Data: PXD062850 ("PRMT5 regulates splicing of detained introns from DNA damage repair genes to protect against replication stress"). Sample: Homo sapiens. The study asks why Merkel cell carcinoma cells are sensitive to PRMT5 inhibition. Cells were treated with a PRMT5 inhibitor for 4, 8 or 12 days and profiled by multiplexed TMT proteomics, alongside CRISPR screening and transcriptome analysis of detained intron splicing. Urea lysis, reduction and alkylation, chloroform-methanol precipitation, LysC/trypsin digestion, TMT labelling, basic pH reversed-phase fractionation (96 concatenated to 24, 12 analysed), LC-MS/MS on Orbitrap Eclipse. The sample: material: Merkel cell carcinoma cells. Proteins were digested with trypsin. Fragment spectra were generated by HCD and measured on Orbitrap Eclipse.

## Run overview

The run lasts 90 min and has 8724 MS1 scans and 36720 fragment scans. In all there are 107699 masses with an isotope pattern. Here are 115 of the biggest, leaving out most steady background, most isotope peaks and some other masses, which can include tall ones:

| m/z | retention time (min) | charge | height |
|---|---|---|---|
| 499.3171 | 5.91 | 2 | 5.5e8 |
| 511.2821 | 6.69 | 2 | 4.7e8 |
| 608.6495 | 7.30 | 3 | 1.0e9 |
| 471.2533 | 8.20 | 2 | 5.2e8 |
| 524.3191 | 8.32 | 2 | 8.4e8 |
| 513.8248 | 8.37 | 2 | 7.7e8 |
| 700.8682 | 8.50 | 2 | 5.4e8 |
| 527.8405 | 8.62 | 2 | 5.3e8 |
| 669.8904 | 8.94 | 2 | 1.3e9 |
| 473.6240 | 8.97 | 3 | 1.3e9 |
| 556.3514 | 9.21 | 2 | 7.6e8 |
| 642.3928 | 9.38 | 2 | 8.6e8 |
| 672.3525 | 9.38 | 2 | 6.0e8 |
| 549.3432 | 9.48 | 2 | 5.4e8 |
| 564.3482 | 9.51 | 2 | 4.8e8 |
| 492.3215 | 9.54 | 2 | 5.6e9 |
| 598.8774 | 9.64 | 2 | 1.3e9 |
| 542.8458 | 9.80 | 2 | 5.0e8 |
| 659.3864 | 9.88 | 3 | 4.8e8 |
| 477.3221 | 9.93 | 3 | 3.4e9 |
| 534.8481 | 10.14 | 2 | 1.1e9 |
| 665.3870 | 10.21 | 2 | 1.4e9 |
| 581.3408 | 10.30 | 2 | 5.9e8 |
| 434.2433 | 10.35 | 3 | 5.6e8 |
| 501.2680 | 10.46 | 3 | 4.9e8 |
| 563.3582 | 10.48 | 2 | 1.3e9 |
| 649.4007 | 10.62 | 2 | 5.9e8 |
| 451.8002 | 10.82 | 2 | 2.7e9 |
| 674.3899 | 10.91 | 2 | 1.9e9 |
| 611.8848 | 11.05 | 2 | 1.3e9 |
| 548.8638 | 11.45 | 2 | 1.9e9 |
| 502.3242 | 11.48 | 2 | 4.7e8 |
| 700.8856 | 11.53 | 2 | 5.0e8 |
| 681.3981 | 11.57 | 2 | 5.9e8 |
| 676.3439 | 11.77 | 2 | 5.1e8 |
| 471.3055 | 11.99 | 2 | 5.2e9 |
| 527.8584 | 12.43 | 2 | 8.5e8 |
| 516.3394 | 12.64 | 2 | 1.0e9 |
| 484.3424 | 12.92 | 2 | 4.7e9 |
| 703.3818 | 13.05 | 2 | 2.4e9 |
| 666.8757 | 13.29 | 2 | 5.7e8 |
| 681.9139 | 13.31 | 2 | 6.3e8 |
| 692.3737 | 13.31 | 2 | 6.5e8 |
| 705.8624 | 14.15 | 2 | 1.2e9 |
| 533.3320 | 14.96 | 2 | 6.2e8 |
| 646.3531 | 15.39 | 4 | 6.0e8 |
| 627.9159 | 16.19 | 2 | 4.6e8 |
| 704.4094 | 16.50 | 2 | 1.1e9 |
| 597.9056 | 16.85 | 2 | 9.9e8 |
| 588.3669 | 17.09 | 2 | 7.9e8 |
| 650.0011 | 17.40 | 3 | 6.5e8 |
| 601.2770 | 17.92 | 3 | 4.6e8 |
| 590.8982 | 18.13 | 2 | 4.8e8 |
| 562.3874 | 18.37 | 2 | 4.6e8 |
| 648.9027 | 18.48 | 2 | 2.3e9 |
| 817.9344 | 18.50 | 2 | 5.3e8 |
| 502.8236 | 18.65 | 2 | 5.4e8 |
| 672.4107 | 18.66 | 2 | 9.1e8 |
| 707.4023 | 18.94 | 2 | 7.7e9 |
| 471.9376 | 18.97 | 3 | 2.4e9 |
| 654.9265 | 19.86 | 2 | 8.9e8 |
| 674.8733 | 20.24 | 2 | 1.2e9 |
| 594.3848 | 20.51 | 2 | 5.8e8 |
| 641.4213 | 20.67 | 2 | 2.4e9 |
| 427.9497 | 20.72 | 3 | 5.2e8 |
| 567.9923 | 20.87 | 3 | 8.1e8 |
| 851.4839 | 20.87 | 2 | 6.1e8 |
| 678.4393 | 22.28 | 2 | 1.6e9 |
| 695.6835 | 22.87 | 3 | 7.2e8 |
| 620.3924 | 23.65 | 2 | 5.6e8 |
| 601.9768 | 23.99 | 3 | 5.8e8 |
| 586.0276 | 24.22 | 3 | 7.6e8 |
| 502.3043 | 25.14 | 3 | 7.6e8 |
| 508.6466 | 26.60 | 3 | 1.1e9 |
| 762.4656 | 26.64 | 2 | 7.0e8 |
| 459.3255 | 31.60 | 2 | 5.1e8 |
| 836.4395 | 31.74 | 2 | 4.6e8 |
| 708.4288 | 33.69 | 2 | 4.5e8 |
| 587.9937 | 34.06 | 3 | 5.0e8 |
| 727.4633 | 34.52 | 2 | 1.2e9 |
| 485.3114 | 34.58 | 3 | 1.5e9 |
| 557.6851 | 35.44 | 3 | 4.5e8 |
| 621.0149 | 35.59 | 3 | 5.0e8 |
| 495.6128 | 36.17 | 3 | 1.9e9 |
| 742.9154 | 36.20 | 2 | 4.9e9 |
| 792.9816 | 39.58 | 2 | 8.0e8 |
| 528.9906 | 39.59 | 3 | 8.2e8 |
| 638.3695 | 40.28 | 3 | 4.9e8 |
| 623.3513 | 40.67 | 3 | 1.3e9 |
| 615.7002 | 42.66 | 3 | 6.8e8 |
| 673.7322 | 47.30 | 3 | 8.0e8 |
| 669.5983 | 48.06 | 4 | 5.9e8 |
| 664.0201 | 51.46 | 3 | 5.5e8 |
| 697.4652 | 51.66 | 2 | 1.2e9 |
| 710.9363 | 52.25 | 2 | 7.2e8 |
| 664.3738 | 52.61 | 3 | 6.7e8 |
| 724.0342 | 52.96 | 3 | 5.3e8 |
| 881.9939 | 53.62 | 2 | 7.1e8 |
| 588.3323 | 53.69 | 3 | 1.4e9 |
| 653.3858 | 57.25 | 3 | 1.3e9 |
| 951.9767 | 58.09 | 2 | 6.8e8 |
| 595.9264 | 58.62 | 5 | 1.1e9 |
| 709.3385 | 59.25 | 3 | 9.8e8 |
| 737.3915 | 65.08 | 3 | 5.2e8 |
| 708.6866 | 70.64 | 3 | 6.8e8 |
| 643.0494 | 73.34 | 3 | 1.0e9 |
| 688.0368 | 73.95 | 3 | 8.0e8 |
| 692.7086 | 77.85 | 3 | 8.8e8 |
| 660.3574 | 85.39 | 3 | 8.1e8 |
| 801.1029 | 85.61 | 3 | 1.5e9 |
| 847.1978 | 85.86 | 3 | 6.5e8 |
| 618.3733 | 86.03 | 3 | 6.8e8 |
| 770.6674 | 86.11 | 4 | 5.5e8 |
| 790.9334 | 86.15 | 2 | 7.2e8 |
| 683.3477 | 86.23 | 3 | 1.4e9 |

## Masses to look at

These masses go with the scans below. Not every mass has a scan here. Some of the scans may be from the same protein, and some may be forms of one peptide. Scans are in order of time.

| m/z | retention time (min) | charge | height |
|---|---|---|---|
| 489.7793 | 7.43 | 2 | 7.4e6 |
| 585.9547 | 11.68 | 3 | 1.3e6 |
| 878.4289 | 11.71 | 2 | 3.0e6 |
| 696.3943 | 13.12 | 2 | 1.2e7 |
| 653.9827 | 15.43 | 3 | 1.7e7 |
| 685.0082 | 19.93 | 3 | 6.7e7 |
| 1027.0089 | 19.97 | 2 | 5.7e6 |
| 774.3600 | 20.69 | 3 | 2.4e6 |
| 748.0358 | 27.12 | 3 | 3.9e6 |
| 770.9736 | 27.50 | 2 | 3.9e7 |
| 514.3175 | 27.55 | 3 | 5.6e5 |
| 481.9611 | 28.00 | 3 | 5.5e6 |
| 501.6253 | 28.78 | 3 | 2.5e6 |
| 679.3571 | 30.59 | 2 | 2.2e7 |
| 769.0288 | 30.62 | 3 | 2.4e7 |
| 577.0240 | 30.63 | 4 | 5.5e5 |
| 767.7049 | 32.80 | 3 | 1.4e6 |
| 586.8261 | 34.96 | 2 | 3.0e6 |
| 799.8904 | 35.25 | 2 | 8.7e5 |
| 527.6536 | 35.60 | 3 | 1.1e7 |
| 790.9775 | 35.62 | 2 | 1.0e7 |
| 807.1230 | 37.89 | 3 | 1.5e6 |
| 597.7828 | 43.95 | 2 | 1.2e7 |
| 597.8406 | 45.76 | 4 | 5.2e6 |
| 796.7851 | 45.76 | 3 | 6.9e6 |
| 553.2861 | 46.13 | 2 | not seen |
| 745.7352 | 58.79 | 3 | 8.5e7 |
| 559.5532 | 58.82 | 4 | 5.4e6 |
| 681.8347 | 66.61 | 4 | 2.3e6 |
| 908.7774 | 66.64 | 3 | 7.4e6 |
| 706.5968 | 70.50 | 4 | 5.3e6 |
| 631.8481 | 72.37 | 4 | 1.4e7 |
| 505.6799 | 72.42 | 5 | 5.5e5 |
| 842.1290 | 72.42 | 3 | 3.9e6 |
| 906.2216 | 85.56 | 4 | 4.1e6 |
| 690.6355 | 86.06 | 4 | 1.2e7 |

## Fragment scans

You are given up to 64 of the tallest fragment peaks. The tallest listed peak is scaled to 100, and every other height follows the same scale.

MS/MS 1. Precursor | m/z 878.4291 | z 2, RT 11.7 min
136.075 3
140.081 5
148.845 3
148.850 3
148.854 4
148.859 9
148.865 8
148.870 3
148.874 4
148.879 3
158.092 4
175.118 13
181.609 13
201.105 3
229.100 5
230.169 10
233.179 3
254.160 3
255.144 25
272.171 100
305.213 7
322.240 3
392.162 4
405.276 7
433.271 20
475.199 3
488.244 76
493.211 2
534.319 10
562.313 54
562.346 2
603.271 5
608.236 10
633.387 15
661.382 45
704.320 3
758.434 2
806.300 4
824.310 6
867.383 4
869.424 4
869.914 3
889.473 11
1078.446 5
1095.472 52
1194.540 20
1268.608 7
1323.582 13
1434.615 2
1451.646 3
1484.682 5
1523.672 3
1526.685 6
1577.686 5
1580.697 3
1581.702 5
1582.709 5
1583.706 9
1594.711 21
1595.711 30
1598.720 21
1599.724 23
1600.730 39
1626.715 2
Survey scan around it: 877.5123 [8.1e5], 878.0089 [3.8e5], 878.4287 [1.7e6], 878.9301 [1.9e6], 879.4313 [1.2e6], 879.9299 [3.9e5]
Assigned peaks:
ion	m/z
y1	175.118
y2	272.171
y4	488.244
y5	603.271
y6	704.320
y7	867.383
y9	1095.472
y10	1194.540
y11	1323.582
b1	433.271
b2	562.313
b3	661.382
b4	758.434
b5	889.473
b8	1268.608
b10	1484.682
y1-17	158.092
y2-18	254.160
y2-17	255.144
y9-17	1078.446
a1	405.276
a2	534.319
a3	633.387
precursor-18^2+	869.424
precursor-17^2+	869.914
internal PM-28	201.105
internal PM	229.100
internal PMY	392.162
internal PMYT	493.211
internal PMYTD	608.236
imm. Y	136.075
tag ion	305.213
Candidate: (tmtpro)-QEVPMYTDSEPR, 99%

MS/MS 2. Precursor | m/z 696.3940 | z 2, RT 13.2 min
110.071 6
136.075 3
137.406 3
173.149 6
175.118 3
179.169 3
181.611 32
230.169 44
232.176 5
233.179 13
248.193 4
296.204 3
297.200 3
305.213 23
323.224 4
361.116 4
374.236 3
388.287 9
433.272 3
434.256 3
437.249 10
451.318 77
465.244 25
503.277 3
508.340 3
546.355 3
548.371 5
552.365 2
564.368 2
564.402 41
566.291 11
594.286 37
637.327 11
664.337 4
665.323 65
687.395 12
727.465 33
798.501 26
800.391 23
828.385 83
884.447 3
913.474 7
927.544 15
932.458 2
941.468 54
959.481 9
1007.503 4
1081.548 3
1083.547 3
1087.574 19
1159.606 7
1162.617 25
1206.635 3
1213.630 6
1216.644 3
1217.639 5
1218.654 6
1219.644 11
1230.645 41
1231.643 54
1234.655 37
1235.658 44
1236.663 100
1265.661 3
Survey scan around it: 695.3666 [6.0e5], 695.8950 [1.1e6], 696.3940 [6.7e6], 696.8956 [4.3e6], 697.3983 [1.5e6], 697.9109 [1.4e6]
Assigned peaks: -
Candidate: unknown

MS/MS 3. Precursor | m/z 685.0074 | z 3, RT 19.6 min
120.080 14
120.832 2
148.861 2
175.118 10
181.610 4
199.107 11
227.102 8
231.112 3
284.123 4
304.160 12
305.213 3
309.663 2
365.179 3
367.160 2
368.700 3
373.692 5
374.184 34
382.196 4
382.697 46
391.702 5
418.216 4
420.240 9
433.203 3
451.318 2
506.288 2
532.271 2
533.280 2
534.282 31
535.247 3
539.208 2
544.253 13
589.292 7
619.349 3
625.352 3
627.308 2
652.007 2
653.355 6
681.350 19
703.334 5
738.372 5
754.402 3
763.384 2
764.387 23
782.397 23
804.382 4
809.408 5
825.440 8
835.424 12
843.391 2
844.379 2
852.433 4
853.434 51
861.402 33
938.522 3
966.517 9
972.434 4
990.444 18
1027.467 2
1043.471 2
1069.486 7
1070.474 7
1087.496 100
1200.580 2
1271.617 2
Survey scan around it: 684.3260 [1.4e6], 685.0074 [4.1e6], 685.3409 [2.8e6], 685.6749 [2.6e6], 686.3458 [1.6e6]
Assigned peaks:
ion	m/z
y1	175.118
y2	304.160
y3	433.203
y4	532.271
y5	589.292
y6	703.334
y7	804.382
y8	861.402
y9	990.444
y10	1087.496
y10^2+	544.253
y11	1200.580
y12	1271.617
b1	420.240
b2	534.282
b3	681.350
b4	782.397
b5	853.434
b6	966.517
y8-18	843.391
y8-17	844.379
y9-18	972.434
y10-18	1069.486
y10-17	1070.474
y10-18^2+	535.247
y12-18^2+	627.308
b4-18	764.387
b5-18	835.424
a2	506.288
a3	653.355
a4	754.402
a5	825.440
a6	938.522
internal PE-28	199.107
internal PE	227.102
internal PEG	284.123
imm. F	120.080
tag ion	305.213
Candidate: (tmtpro)-DNFTAIPEGTNGVEER, 99%

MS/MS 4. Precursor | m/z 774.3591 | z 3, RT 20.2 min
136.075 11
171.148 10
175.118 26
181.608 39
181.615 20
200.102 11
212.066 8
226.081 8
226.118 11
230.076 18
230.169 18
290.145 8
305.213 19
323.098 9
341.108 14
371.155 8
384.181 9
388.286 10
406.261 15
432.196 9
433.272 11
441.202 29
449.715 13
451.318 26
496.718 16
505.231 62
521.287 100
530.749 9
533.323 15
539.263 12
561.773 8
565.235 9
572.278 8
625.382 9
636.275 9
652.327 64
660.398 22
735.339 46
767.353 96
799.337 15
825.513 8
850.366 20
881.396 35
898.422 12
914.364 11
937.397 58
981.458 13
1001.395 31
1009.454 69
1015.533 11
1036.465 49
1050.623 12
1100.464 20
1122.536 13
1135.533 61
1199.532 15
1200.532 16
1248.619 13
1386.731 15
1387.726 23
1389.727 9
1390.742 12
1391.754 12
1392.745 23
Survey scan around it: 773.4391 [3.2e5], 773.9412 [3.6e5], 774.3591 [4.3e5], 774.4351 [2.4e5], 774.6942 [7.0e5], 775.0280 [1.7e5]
Assigned peaks:
ion	m/z
y1	175.118
y2	290.145
y4	565.235
y5	636.275
y6	799.337
y7	914.364
y8	1001.395
y9	1100.464
y10	1199.532
b1	406.261
b2	521.287
b3	652.327
b4	767.353
b5	881.396
b6	1009.454
b7	1122.536
y5-64	572.278
y6-64	735.339
y7-64	850.366
y8-64	937.397
y9-64	1036.465
y10-64	1135.533
y11-64	1248.619
a6	981.458
imm. Y	136.075
tag ion	305.213
y10 isotope	1200.532
Candidate: (tmtpro)-TDMDNQIVVSDYAQM(ox)DR, 99%

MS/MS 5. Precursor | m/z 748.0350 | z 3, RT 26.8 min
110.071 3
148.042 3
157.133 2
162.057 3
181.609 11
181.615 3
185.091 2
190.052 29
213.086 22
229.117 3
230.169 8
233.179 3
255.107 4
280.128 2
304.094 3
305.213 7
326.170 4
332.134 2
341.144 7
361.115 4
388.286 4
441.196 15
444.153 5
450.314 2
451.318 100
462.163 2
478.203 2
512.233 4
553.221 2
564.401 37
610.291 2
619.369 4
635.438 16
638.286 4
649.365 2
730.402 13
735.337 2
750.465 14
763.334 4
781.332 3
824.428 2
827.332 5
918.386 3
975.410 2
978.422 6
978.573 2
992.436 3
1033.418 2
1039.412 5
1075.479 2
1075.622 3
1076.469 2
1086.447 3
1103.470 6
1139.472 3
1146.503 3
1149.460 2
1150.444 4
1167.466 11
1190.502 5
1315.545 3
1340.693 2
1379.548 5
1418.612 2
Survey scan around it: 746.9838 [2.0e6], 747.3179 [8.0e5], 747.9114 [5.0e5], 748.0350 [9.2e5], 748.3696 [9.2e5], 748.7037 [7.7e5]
Assigned peaks:
ion	m/z
y1	451.318
y2	564.401
y3	635.438
y4	750.465
y6	978.573
y7	1075.622
b1	190.052
b2	304.094
b3	361.115
b4	462.163
b7	827.332
b9	1039.412
b10	1167.466
b12	1379.548
b4-18	444.153
b7-64	763.334
b9-64	975.410
b10-64	1103.470
b10-18	1149.460
b10-17	1150.444
b12-64	1315.545
a1	162.057
a10	1139.472
internal PD-28	185.091
internal PD	213.086
internal LD	229.117
internal PDL	326.170
internal PDQ	341.144
internal PDLD	441.196
internal HPDQ	478.203
internal PDLDA	512.233
internal PDQPD	553.221
imm. H	110.071
tag ion	305.213
Candidate: (ac)-M(ox)NGTLDHPDQPDLDAIK(tmtpro), 99%

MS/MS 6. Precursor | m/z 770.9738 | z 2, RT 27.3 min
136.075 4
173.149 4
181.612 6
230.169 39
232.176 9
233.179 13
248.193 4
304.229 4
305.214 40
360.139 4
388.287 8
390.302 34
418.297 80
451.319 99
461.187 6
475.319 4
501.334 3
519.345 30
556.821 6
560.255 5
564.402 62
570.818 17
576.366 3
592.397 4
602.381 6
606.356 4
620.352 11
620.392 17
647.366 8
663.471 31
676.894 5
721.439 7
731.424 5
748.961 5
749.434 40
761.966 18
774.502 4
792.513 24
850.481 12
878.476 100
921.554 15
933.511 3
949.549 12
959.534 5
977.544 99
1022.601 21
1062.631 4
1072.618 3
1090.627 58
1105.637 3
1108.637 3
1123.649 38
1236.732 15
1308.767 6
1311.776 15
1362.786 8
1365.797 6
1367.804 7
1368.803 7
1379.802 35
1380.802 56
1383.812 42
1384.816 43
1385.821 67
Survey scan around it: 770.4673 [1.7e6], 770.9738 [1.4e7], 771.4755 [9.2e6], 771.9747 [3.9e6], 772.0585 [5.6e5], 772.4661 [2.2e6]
Assigned peaks:
ion	m/z
y1	451.319
y2	564.402
y3	663.471
y4	792.513
y5	921.554
y6	1022.601
y7	1123.649
b1	418.297
b2	519.345
b3	620.392
b4	749.434
b5	878.476
b6	977.544
b7	1090.627
y4-18	774.502
y7-18	1105.637
b2-18	501.334
b3-18	602.381
b4-18	731.424
b6-18	959.534
b7-18	1072.618
a1	390.302
a3	592.397
a4	721.439
a5	850.481
a6	949.549
a7	1062.631
precursor-18^2+	761.966
internal TEE	360.139
internal TTEE	461.187
tag ion	305.214
Candidate: (tmtpro)-LTTEEVIK(tmtpro), 99%

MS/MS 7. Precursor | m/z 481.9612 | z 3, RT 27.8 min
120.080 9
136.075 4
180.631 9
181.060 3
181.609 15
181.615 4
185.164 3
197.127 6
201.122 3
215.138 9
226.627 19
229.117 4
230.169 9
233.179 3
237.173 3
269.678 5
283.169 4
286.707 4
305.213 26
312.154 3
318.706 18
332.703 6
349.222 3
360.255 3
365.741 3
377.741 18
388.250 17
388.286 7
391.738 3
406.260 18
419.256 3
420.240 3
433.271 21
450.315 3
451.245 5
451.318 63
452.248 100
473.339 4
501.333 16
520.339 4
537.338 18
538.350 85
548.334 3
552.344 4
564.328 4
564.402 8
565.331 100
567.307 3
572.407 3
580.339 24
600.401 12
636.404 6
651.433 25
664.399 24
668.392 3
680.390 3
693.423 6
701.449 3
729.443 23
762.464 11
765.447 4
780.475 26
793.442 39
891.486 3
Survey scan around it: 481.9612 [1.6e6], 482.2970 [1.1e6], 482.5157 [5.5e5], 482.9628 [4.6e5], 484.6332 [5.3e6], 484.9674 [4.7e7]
Assigned peaks:
ion	m/z
y1	451.318
y2	538.350
y2^2+	269.678
y3	651.433
y4	780.475
b1	452.248
b2	565.331
b3	664.399
b4	793.442
y2-18	520.339
y4-18	762.464
b2-64	501.333
b3-64	600.401
b4-64	729.443
a2	537.338
a3	636.404
a4	765.447
internal LS	201.122
internal VE	229.117
tag ion	305.213
Candidate: (tmtpro)-M(ox)LVELSK(tmtpro), 99%

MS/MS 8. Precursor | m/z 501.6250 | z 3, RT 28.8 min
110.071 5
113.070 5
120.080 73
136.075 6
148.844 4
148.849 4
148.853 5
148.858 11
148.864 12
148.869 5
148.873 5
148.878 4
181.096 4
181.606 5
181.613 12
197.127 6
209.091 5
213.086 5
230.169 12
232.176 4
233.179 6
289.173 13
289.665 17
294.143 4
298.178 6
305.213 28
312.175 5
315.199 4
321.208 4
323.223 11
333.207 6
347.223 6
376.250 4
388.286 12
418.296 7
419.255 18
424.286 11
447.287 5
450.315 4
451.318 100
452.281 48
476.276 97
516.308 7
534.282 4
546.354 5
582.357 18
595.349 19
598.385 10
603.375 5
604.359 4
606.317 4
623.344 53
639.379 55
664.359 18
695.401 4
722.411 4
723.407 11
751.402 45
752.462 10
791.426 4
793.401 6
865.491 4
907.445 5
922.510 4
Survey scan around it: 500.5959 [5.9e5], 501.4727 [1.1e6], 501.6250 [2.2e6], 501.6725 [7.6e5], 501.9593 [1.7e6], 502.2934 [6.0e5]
Assigned peaks:
ion	m/z
y1	451.318
y2	582.357
y3	639.379
y4	752.462
b1	419.255
b2	476.276
b3	623.344
b4	751.402
b3-17	606.317
a3	595.349
a4	723.407
imm. F	120.080
tag ion	305.213
Candidate: (tmtpro)-NGFQIGMK(tmtpro), 99%

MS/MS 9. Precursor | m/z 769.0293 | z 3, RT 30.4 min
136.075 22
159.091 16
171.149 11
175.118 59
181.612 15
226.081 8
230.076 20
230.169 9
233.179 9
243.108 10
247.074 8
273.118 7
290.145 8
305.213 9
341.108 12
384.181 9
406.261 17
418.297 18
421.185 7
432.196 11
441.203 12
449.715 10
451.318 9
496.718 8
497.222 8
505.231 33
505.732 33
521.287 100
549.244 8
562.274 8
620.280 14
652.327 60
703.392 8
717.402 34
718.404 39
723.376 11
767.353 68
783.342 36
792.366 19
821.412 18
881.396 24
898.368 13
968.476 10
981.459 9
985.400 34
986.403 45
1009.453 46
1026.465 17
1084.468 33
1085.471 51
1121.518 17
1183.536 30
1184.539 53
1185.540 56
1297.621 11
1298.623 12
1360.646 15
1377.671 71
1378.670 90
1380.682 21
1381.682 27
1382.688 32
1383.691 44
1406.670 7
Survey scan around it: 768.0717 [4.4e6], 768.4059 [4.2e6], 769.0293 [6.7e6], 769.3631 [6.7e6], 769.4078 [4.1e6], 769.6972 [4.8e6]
Against scan 4, this peptide measures about 15.99 Da lighter. Shared peaks include scan 4's b1, b2, b3, b4, b5, b6, y1 and y2. Moved by the same mass: that scan's y4 to 549.244, y5 to 620.280, y6 to 783.342, y7 to 898.368, y8 to 985.400.
Assigned peaks:
ion	m/z
y1	175.118
y2	290.145
y3	421.185
y4	549.244
y5	620.280
y6	783.342
y7	898.368
y8	985.400
y9	1084.468
y10	1183.536
b1	406.261
b2	521.287
b3	652.327
b4	767.353
b5	881.396
b6	1009.453
y2-17	273.118
y12-18	1406.670
a6	981.459
imm. Y	136.075
tag ion	305.213
Candidate: (tmtpro)-TDMDNQIVVSDYAQMDR, 99%

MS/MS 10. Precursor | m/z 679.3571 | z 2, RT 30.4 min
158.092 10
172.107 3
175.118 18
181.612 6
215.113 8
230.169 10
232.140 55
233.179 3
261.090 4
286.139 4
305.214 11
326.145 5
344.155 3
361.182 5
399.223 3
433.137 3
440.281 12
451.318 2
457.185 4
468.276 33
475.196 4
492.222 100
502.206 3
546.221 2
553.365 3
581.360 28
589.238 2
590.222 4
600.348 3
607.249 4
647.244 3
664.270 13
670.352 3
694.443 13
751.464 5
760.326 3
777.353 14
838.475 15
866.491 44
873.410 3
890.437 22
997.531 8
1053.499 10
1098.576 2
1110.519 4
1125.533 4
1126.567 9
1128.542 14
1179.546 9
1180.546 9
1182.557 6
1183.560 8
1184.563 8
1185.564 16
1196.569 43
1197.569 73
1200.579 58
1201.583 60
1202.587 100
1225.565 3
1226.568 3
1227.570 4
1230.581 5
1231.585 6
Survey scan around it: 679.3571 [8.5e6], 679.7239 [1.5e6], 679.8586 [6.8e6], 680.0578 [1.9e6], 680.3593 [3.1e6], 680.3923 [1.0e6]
Assigned peaks:
ion	m/z
y1	175.118
y2	232.140
y3	361.182
y4	492.222
y5	607.249
y6	664.270
y7	777.353
y8	890.437
b1	468.276
b2	581.360
b3	694.443
b4	751.464
b5	866.491
b6	997.531
b7	1126.567
y1-17	158.092
y2-17	215.113
y3-17	344.155
y4-17	475.196
y5-18	589.238
y5-17	590.222
y6-17	647.244
y7-17	760.326
y8-17	873.410
a1	440.281
a2	553.365
a7	1098.576
precursor-18^2+	670.352
internal ME	261.090
internal LGD	286.139
internal LLGD	399.223
internal GDME	433.137
tag ion	305.214
Candidate: (tmtpro)-YLLGDMEGR, 99%

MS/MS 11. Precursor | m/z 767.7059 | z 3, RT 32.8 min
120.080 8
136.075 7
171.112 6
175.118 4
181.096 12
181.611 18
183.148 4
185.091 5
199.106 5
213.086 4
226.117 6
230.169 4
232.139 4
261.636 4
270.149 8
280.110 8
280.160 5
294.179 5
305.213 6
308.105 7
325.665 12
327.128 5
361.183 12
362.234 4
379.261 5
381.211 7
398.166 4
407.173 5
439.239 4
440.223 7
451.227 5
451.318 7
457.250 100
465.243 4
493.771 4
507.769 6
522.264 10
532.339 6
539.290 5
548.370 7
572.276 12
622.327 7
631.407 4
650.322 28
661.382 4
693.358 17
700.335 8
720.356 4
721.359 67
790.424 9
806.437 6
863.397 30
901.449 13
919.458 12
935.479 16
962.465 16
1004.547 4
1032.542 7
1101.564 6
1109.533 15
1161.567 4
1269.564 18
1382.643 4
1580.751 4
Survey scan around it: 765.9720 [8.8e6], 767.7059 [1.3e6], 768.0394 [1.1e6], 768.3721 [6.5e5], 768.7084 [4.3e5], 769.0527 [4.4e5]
Assigned peaks:
ion	m/z
y1	175.118
y2	232.139
y4	457.250
y5	572.276
y6	700.335
y7	863.397
y8	962.465
y9	1109.533
y10	1269.564
y11	1382.643
y13	1580.751
b1	362.234
b2	522.264
b3	650.322
b4	721.359
b6	919.458
b7	1032.542
y4-18	439.239
y4-17	440.223
b6-18	901.449
a3	622.327
a7	1004.547
internal PT-28	171.112
internal PT-18	181.096
internal DP-28	185.091
internal PT	199.106
internal DP	213.086
internal PQ	226.117
internal C(cam)F-28	280.110
internal C(cam)F	308.105
internal DPQG	398.166
internal C(cam)FV	407.173
imm. F	120.080
imm. Y	136.075
tag ion	305.213
Candidate: (tmtpro)-GC(cam)QAPTIC(cam)FVYQDPQGR, 99%

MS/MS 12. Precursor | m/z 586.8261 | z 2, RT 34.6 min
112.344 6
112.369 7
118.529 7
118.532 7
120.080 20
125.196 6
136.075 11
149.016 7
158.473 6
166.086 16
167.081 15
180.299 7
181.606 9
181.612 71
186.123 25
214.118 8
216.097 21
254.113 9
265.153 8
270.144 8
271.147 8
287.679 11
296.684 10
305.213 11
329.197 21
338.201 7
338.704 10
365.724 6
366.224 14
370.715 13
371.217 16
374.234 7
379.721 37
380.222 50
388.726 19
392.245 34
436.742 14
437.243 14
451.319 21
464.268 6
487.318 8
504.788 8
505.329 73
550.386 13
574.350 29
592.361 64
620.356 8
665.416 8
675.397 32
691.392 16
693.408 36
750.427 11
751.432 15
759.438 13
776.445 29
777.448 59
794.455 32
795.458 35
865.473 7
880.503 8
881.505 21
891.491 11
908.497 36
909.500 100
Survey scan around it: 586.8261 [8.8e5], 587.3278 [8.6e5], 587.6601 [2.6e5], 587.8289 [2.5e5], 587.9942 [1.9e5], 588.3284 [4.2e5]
Assigned peaks:
ion	m/z
y1	166.086
y2	265.153
b1	392.245
b2	505.329
b3	592.361
b4	693.408
b5	794.455
b6	908.497
b2-18	487.318
b3-18	574.350
b4-18	675.397
b5-18	776.445
a4	665.416
a6	880.503
imm. F	120.080
tag ion	305.213
Candidate: (tmtpro)-SLSTTNVF, 99%

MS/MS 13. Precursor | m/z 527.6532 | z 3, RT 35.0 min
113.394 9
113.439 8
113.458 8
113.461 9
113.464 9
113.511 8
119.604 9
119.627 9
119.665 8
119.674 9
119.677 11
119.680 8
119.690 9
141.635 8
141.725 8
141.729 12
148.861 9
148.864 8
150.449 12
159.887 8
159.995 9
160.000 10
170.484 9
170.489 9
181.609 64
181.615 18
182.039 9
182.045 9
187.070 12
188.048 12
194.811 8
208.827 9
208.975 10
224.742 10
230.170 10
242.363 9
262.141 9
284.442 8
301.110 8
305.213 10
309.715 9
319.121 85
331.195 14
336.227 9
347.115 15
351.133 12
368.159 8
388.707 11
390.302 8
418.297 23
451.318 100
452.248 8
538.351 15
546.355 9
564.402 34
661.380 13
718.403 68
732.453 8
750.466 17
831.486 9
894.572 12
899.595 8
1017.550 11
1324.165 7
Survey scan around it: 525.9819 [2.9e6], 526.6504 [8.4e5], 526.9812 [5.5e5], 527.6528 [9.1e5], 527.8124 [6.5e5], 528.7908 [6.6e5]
Assigned peaks:
ion	m/z
y1	451.318
y2	564.402
y4	750.466
b1	418.297
b2	546.355
b3	661.380
b4	718.403
b5	831.486
b7	1017.550
y4-18	732.453
a1	390.302
internal QDG	301.110
tag ion	305.213
Candidate: (tmtpro)-IQDGLGELK(tmtpro), 99%

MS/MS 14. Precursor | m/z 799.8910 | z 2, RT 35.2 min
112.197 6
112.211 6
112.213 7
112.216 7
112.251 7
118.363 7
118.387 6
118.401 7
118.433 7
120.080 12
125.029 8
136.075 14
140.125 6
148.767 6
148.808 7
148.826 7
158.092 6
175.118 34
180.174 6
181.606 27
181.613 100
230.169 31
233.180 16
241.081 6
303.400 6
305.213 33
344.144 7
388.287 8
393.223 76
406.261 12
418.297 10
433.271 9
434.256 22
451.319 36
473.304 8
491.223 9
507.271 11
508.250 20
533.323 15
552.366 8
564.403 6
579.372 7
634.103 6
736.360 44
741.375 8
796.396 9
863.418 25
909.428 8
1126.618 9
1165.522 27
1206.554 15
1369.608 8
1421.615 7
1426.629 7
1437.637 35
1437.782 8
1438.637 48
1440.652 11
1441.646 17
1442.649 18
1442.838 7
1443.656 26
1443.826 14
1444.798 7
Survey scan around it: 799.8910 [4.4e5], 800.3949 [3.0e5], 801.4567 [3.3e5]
Assigned peaks:
ion	m/z
y1	175.118
y3	393.223
y4	508.250
y6	736.360
y9	1165.522
b1	434.256
b4	863.418
b7	1206.554
y1-17	158.092
y4-17	491.223
a1	406.261
internal DVE	344.144
imm. F	120.080
tag ion	305.213
Candidate: (tmtpro)-EWQDVEDFAR, 98%

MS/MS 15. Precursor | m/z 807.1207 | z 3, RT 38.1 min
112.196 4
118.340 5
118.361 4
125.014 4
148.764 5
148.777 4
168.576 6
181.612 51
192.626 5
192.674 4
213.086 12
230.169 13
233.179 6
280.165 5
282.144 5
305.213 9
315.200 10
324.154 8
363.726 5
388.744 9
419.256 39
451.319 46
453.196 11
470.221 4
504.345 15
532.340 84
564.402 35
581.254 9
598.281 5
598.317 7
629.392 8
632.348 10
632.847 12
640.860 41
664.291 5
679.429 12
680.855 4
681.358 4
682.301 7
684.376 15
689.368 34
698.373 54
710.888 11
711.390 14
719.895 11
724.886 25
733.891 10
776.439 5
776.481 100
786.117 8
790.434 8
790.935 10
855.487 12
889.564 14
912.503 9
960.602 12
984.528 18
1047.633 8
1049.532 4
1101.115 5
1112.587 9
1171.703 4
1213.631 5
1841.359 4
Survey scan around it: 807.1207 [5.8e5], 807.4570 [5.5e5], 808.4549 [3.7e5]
Assigned peaks:
ion	m/z
y1	451.319
y2	564.402
y3	679.429
y4	776.481
y4^2+	388.744
y5	889.564
y6	960.602
y7	1047.633
b1	419.256
b2	532.340
b3	629.392
b5	855.487
b6	984.528
b7	1112.587
a2	504.345
internal PD	213.086
internal PPE	324.154
internal PPEE	453.196
internal PPEEQ	581.254
tag ion	305.213
Candidate: (tmtpro)-NLPPEEQM(ox)ISALPDIK(tmtpro), 90%

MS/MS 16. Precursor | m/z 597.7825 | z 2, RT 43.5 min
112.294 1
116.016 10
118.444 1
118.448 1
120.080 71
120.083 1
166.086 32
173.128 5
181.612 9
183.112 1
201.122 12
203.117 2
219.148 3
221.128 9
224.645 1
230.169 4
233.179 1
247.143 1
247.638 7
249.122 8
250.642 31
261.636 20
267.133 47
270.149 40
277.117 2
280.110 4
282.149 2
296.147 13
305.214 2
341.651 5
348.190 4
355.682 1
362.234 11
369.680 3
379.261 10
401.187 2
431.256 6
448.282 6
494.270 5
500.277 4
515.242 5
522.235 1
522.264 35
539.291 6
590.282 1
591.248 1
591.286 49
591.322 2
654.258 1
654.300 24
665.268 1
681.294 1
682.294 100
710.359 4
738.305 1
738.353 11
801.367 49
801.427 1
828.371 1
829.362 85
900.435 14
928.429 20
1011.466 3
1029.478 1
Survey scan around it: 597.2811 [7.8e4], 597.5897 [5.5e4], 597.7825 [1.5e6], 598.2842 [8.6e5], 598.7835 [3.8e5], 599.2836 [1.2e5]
Assigned peaks:
ion	m/z
y1	166.086
y2	267.133
b1	362.234
b2	522.264
b3	682.294
b4	829.362
b5	928.429
b6	1029.478
y2-18	249.122
y3-18	348.190
b6-18	1011.466
a2	494.270
a3	654.300
a4	801.367
a5	900.435
internal VT-28	173.128
internal VT-18	183.112
internal VT	201.122
internal FV-28	219.148
internal FV	247.143
imm. F	120.080
tag ion	305.214
Candidate: (tmtpro)-GC(cam)C(cam)FVTF, 99%

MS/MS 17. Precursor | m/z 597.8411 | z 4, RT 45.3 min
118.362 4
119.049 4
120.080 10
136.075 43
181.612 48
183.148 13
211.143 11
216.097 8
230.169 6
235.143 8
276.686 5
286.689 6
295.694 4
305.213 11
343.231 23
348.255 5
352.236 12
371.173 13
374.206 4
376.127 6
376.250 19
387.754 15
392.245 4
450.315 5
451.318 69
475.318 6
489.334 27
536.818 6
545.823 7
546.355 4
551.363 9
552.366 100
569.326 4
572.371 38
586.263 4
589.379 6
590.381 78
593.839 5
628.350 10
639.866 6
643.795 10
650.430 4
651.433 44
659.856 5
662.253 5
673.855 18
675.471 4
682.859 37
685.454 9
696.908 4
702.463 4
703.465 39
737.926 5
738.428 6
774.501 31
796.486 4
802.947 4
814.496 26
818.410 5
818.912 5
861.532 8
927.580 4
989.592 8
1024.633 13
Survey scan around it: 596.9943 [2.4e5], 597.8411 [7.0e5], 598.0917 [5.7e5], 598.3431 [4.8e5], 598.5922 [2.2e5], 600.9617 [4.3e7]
Assigned peaks:
ion	m/z
y1	451.318
y2	552.366
y2^2+	276.686
y3	651.433
y4	814.496
y5	927.580
y6	1024.633
b1	376.250
b2	489.334
b3	590.381
b4	703.465
b5	774.501
b6	861.532
b7	989.592
y4-18	796.486
b3-18	572.371
b4-18	685.454
a1	348.255
a4	675.471
internal PL-28	183.148
internal PL	211.143
internal SQ	216.097
internal C(cam)PL	371.173
internal PLY	374.206
internal TNC(cam)	376.127
imm. Y	136.075
tag ion	305.213
Candidate: (tmtpro)-AITIASQTNC(cam)PLYVTK(tmtpro), 99%

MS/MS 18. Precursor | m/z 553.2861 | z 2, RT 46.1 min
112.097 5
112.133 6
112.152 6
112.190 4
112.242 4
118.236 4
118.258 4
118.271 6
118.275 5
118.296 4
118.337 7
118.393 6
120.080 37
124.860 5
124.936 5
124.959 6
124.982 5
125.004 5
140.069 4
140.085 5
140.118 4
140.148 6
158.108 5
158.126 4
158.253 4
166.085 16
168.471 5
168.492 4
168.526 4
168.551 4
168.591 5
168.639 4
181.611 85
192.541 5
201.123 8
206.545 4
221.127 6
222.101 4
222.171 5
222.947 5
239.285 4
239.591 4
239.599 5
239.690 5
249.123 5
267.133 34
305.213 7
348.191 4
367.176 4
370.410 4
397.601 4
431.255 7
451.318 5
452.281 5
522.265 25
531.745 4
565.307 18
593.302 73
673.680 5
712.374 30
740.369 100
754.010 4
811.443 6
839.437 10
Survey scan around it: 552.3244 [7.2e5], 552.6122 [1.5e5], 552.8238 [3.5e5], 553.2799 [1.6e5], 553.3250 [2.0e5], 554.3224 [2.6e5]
Assigned peaks:
ion	m/z
y1	166.085
y2	267.133
b2	522.265
b3	593.302
b4	740.369
b5	839.437
y2-18	249.123
y3-18	348.191
a3	565.307
a4	712.374
a5	811.443
internal VT	201.123
imm. F	120.080
tag ion	305.213
Candidate: (tmtpro)-GC(cam)AFVTF, 95%

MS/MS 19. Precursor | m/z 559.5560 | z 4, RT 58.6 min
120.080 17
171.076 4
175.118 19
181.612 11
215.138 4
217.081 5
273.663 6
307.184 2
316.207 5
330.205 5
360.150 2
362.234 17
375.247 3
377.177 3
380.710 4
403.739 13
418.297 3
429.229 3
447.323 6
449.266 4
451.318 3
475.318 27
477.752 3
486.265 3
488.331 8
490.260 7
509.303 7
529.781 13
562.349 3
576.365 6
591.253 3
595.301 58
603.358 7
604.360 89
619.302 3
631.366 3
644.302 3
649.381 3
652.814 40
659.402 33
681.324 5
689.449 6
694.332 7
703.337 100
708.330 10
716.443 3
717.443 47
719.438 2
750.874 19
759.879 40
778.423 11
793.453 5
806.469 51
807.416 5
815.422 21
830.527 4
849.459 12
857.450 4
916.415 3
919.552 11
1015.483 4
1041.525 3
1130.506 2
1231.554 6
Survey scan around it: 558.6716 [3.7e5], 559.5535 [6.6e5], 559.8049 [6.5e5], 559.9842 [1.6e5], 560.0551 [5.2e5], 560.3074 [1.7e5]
Assigned peaks:
ion	m/z
y1	175.118
y3	377.177
y4	490.260
y5	619.302
y7	815.422
y8^2+	486.265
y9^2+	529.781
y10^2+	595.301
y11^2+	652.814
y12^2+	703.337
y13^2+	759.879
b1	362.234
b2	475.318
b3	604.360
b4	717.443
b5	830.527
y3-17	360.150
y8-17^2+	477.752
y9-17	1041.525
y11-17^2+	644.302
y12-18^2+	694.332
y13-18^2+	750.874
y14-18^2+	807.416
a2	447.323
a3	576.365
a4	689.449
internal LT	215.138
internal TD	217.081
internal VELS	429.229
Candidate: (tmtpro)-GIEILTDMSRPVELSDR, 99%

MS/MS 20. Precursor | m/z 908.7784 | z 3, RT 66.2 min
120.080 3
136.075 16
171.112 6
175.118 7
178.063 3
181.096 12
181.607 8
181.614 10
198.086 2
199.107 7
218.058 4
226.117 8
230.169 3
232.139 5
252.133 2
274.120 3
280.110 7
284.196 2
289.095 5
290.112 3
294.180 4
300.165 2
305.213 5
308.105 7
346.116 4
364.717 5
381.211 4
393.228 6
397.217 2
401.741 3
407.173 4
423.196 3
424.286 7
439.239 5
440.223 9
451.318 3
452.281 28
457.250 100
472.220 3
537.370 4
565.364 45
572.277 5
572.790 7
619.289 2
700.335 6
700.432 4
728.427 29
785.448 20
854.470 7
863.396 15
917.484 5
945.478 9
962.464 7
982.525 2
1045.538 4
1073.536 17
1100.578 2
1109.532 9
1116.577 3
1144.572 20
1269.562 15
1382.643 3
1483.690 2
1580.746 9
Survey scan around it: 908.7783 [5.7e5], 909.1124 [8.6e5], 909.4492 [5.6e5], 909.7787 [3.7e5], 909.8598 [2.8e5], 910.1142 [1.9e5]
Relative to scan 11, the neutral mass is about 423.22 Da heavier. Shared peaks include that scan's y5, y6, y7, y8, y9, y10, y11 and y13. Shifted by that mass: scan 11's b1 to 785.448 (b4 here), b2 to 945.478 (b5 here), b3 to 1073.536 (b6 here), b4 to 1144.572 (b7 here).
Assigned peaks:
ion	m/z
y1	175.118
y2	232.139
y4	457.250
y5	572.277
y6	700.335
y7	863.396
y8	962.464
y9	1109.532
y10	1269.562
y11	1382.643
y12	1483.690
y13	1580.746
b1	452.281
b2	565.364
b3	728.427
b4	785.448
b5	945.478
b6	1073.536
b7	1144.572
y4-18	439.239
y4-17	440.223
y7-18^2+	423.196
a1	424.286
a2	537.370
a3	700.432
a5	917.484
a6	1045.538
a7	1116.577
internal PT-28	171.112
internal PT-18	181.096
internal PT	199.107
internal GC(cam)	218.058
internal PQ	226.117
internal IC(cam)	274.120
internal C(cam)F-28	280.110
internal C(cam)Q	289.095
internal C(cam)F	308.105
internal GC(cam)Q	346.116
internal C(cam)FV	407.173
internal PTIC(cam)	472.220
internal PTIC(cam)F	619.289
imm. F	120.080
imm. Y	136.075
tag ion	305.213
Candidate: (tmtpro)-FLYGC(cam)QAPTIC(cam)FVYQDPQGR, 99%

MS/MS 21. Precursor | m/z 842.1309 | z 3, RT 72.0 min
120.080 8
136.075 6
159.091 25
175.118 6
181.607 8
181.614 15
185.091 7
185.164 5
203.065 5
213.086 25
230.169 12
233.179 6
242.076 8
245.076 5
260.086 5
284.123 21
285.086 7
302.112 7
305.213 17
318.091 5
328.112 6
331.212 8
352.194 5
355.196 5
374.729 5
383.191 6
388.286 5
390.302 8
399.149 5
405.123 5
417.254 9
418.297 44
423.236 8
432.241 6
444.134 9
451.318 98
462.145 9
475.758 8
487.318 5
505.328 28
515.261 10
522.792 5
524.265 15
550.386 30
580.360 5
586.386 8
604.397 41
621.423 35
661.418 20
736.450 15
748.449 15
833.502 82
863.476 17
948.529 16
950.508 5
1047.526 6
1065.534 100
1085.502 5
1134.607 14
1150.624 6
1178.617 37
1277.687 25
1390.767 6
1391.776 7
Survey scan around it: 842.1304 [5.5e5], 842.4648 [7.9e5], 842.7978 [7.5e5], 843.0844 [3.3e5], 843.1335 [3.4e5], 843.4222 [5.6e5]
Assigned peaks:
ion	m/z
y1	451.318
y2	550.386
y3	621.423
y4	736.450
y5	833.502
y5^2+	417.254
y6	948.529
y7	1134.607
b1	418.297
b2	505.328
b3	604.397
b4	661.418
b5	748.449
b6	863.476
b7	950.508
b8	1065.534
b9	1178.617
b10	1277.687
b11	1390.767
b2-18	487.318
b3-18	586.386
b8-18	1047.526
a1	390.302
a9	1150.624
internal DP-28	185.091
internal SD	203.065
internal DP	213.086
internal GSD-18	242.076
internal GSD	260.086
internal PDA	284.123
internal WD	302.112
internal DSD	318.091
internal DPD	328.112
internal PDAV	383.191
internal DPDA	399.149
internal SDSD	405.123
imm. W	159.091
tag ion	305.213
b11 isotope	1391.776
Candidate: (tmtpro)-ISVGSDSDLVIWDPDAVK(tmtpro), 99%

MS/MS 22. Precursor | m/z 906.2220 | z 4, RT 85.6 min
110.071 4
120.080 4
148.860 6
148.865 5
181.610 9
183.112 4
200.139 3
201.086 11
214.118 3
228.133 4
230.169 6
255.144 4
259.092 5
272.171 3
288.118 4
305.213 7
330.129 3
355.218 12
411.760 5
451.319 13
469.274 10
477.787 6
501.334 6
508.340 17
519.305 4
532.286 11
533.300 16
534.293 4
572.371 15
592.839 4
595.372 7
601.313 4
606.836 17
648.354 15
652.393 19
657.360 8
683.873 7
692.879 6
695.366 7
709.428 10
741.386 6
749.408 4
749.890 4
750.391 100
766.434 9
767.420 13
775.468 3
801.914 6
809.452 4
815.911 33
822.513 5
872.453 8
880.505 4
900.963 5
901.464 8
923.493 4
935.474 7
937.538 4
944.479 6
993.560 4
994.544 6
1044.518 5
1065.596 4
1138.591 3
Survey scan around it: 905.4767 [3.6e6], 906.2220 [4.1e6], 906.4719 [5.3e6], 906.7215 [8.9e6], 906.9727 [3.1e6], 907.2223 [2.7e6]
Assigned peaks:
ion	m/z
y1	451.319
y2	508.340
y3	595.372
y4	652.393
y5	766.434
y7	993.560
b2	501.334
b3	572.371
b4	709.428
b4^2+	355.218
b5	822.513
b5^2+	411.760
b6	937.538
b6^2+	469.274
b7	1065.596
b7^2+	533.300
b8^2+	606.836
b9^2+	657.360
b10^2+	692.879
b11^2+	750.391
b12^2+	815.911
b13^2+	872.453
b14^2+	900.963
b15^2+	944.479
b17^2+	1044.518
y5-17	749.408
b9-18^2+	648.354
b10-18^2+	683.873
b11-18^2+	741.386
b15-18^2+	935.474
internal NL-28	200.139
internal AE	201.086
internal VN	214.118
internal NL	228.133
internal EE	259.092
internal TAD	288.118
internal AEE	330.129
imm. H	110.071
imm. F	120.080
tag ion	305.213
b14^2+ isotope	901.464
Candidate: (tmtpro)-PVAHIDQFTADMLGSAELAEEVNLNGSGK(tmtpro), 99%

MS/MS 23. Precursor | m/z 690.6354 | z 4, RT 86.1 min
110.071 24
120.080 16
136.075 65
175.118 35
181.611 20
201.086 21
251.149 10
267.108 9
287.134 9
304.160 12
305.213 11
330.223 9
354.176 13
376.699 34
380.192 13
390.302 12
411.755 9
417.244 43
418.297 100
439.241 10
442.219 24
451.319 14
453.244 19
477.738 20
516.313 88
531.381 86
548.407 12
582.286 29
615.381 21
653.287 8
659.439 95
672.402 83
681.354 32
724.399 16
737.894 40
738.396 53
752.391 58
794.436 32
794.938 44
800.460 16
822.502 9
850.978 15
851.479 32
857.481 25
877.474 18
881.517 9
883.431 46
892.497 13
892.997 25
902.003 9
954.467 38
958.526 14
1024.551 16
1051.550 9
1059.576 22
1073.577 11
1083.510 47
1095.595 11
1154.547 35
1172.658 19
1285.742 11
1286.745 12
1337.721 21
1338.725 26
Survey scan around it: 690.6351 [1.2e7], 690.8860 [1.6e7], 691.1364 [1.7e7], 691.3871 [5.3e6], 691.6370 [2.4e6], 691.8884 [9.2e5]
Assigned peaks:
ion	m/z
y1	175.118
y2	304.160
y3	417.244
y4	516.313
y5	615.381
y6	672.402
y7	800.460
y8	857.481
y9	958.526
y10	1059.576
y11	1172.658
y12	1285.742
b1	418.297
b2	531.381
b3	659.439
b4	822.502
b6	1024.551
b7	1095.595
b9	1337.721
b10^2+	737.894
b11^2+	794.436
b12^2+	850.978
y2-17	287.134
a1	390.302
internal HL	251.149
internal EH	267.108
internal LEH	380.192
imm. H	110.071
imm. Y	136.075
tag ion	305.213
b10^2+ isotope	738.396
b11^2+ isotope	794.938
y12 isotope	1286.745
b9 isotope	1338.725
Candidate: (tmtpro)-LLQYSDALEHLLTTGQGVVLER, 99%

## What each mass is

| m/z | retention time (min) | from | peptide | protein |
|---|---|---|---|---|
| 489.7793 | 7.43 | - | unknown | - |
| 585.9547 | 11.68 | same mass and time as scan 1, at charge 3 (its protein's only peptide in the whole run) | (tmtpro)-QEVPMYTDSEPR | FAM120B (rests on one peptide) |
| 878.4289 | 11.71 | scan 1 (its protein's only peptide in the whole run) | (tmtpro)-QEVPMYTDSEPR | FAM120B (rests on one peptide) |
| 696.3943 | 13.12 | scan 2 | unknown | - |
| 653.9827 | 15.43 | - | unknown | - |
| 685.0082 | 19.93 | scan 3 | (tmtpro)-DNFTAIPEGTNGVEER | DPYSL3 |
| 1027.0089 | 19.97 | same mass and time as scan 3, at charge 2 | (tmtpro)-DNFTAIPEGTNGVEER | DPYSL3 |
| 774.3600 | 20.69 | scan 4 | (tmtpro)-TDMDNQIVVSDYAQM(ox)DR | CCT4 |
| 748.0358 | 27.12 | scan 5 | (ac)-M(ox)NGTLDHPDQPDLDAIK(tmtpro) | CELF1 |
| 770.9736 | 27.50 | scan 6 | (tmtpro)-LTTEEVIK(tmtpro) | PPM1G |
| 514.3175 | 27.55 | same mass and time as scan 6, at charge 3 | (tmtpro)-LTTEEVIK(tmtpro) | PPM1G |
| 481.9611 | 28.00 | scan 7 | (tmtpro)-M(ox)LVELSK(tmtpro) | CCT4 |
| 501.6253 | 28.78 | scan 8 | (tmtpro)-NGFQIGMK(tmtpro) | CELF1 (or a close relative) |
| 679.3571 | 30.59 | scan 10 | (tmtpro)-YLLGDMEGR | DDB1 |
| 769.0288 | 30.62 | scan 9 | (tmtpro)-TDMDNQIVVSDYAQMDR | CCT4 |
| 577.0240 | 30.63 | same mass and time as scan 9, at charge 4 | (tmtpro)-TDMDNQIVVSDYAQMDR | CCT4 |
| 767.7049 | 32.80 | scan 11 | (tmtpro)-GC(cam)QAPTIC(cam)FVYQDPQGR | DDB1 |
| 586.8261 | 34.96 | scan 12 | (tmtpro)-SLSTTNVF | DDB1 |
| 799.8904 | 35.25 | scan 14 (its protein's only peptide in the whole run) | (tmtpro)-EWQDVEDFAR | HBP1 (rests on one peptide) |
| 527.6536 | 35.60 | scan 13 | (tmtpro)-IQDGLGELK(tmtpro) | CUL1 |
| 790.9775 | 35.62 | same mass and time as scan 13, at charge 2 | (tmtpro)-IQDGLGELK(tmtpro) | CUL1 |
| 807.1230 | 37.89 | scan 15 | (tmtpro)-NLPPEEQM(ox)ISALPDIK(tmtpro) | PPM1G |
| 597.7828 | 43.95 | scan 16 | (tmtpro)-GC(cam)C(cam)FVTF | CELF1 (or a close relative) |
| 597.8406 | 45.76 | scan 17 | (tmtpro)-AITIASQTNC(cam)PLYVTK(tmtpro) | DPYSL3 |
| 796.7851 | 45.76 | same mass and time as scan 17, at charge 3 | (tmtpro)-AITIASQTNC(cam)PLYVTK(tmtpro) | DPYSL3 |
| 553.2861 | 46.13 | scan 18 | (tmtpro)-GC(cam)AFVTF | CELF1 (or a close relative) |
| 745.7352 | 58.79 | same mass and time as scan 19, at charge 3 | (tmtpro)-GIEILTDMSRPVELSDR | CCT4 |
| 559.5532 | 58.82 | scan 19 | (tmtpro)-GIEILTDMSRPVELSDR | CCT4 |
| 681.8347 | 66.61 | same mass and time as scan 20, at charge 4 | (tmtpro)-FLYGC(cam)QAPTIC(cam)FVYQDPQGR | DDB1 |
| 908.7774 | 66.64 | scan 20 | (tmtpro)-FLYGC(cam)QAPTIC(cam)FVYQDPQGR | DDB1 |
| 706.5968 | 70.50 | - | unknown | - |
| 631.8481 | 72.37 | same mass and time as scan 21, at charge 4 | (tmtpro)-ISVGSDSDLVIWDPDAVK(tmtpro) | DPYSL3 |
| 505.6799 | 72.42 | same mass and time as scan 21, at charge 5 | (tmtpro)-ISVGSDSDLVIWDPDAVK(tmtpro) | DPYSL3 |
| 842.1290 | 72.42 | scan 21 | (tmtpro)-ISVGSDSDLVIWDPDAVK(tmtpro) | DPYSL3 |
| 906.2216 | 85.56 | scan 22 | (tmtpro)-PVAHIDQFTADMLGSAELAEEVNLNGSGK(tmtpro) | CCT4 |
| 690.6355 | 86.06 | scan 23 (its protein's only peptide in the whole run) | (tmtpro)-LLQYSDALEHLLTTGQGVVLER | NDUFA10 (rests on one peptide) |

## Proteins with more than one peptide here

- Scans 3, 17 and 21: 3 peptides of Dihydropyrimidinase-related protein 3 (DPYSL3, Q14195). These scans cover residues 239-254, 346-361 and 401-418 of its 570 residues.
- Scans 4, 7, 9, 19 and 22: 4 peptides of T-complex protein 1 subunit delta (CCT4, P50991). These scans cover residues 90-96, 144-160, 258-274 and 344-372 of its 539 residues.
- Scans 5, 8, 16 and 18: 4 peptides of CUGBP Elav-like family member 1 (CELF1, Q92879). These scans cover residues 1-17, 60-66, 149-155 and 463-470 of its 486 residues. 3 of the peptides could also come from a close relative.
- Scans 6 and 15: 2 peptides of Protein phosphatase 1G (PPM1G, O15355). These scans cover residues 105-112 and 410-425 of its 546 residues.
- Scans 10, 11, 12 and 20: 4 peptides of DNA damage-binding protein 1 (DDB1, Q16531). These scans cover residues 169-188, 271-279 and 643-650 of its 1140 residues.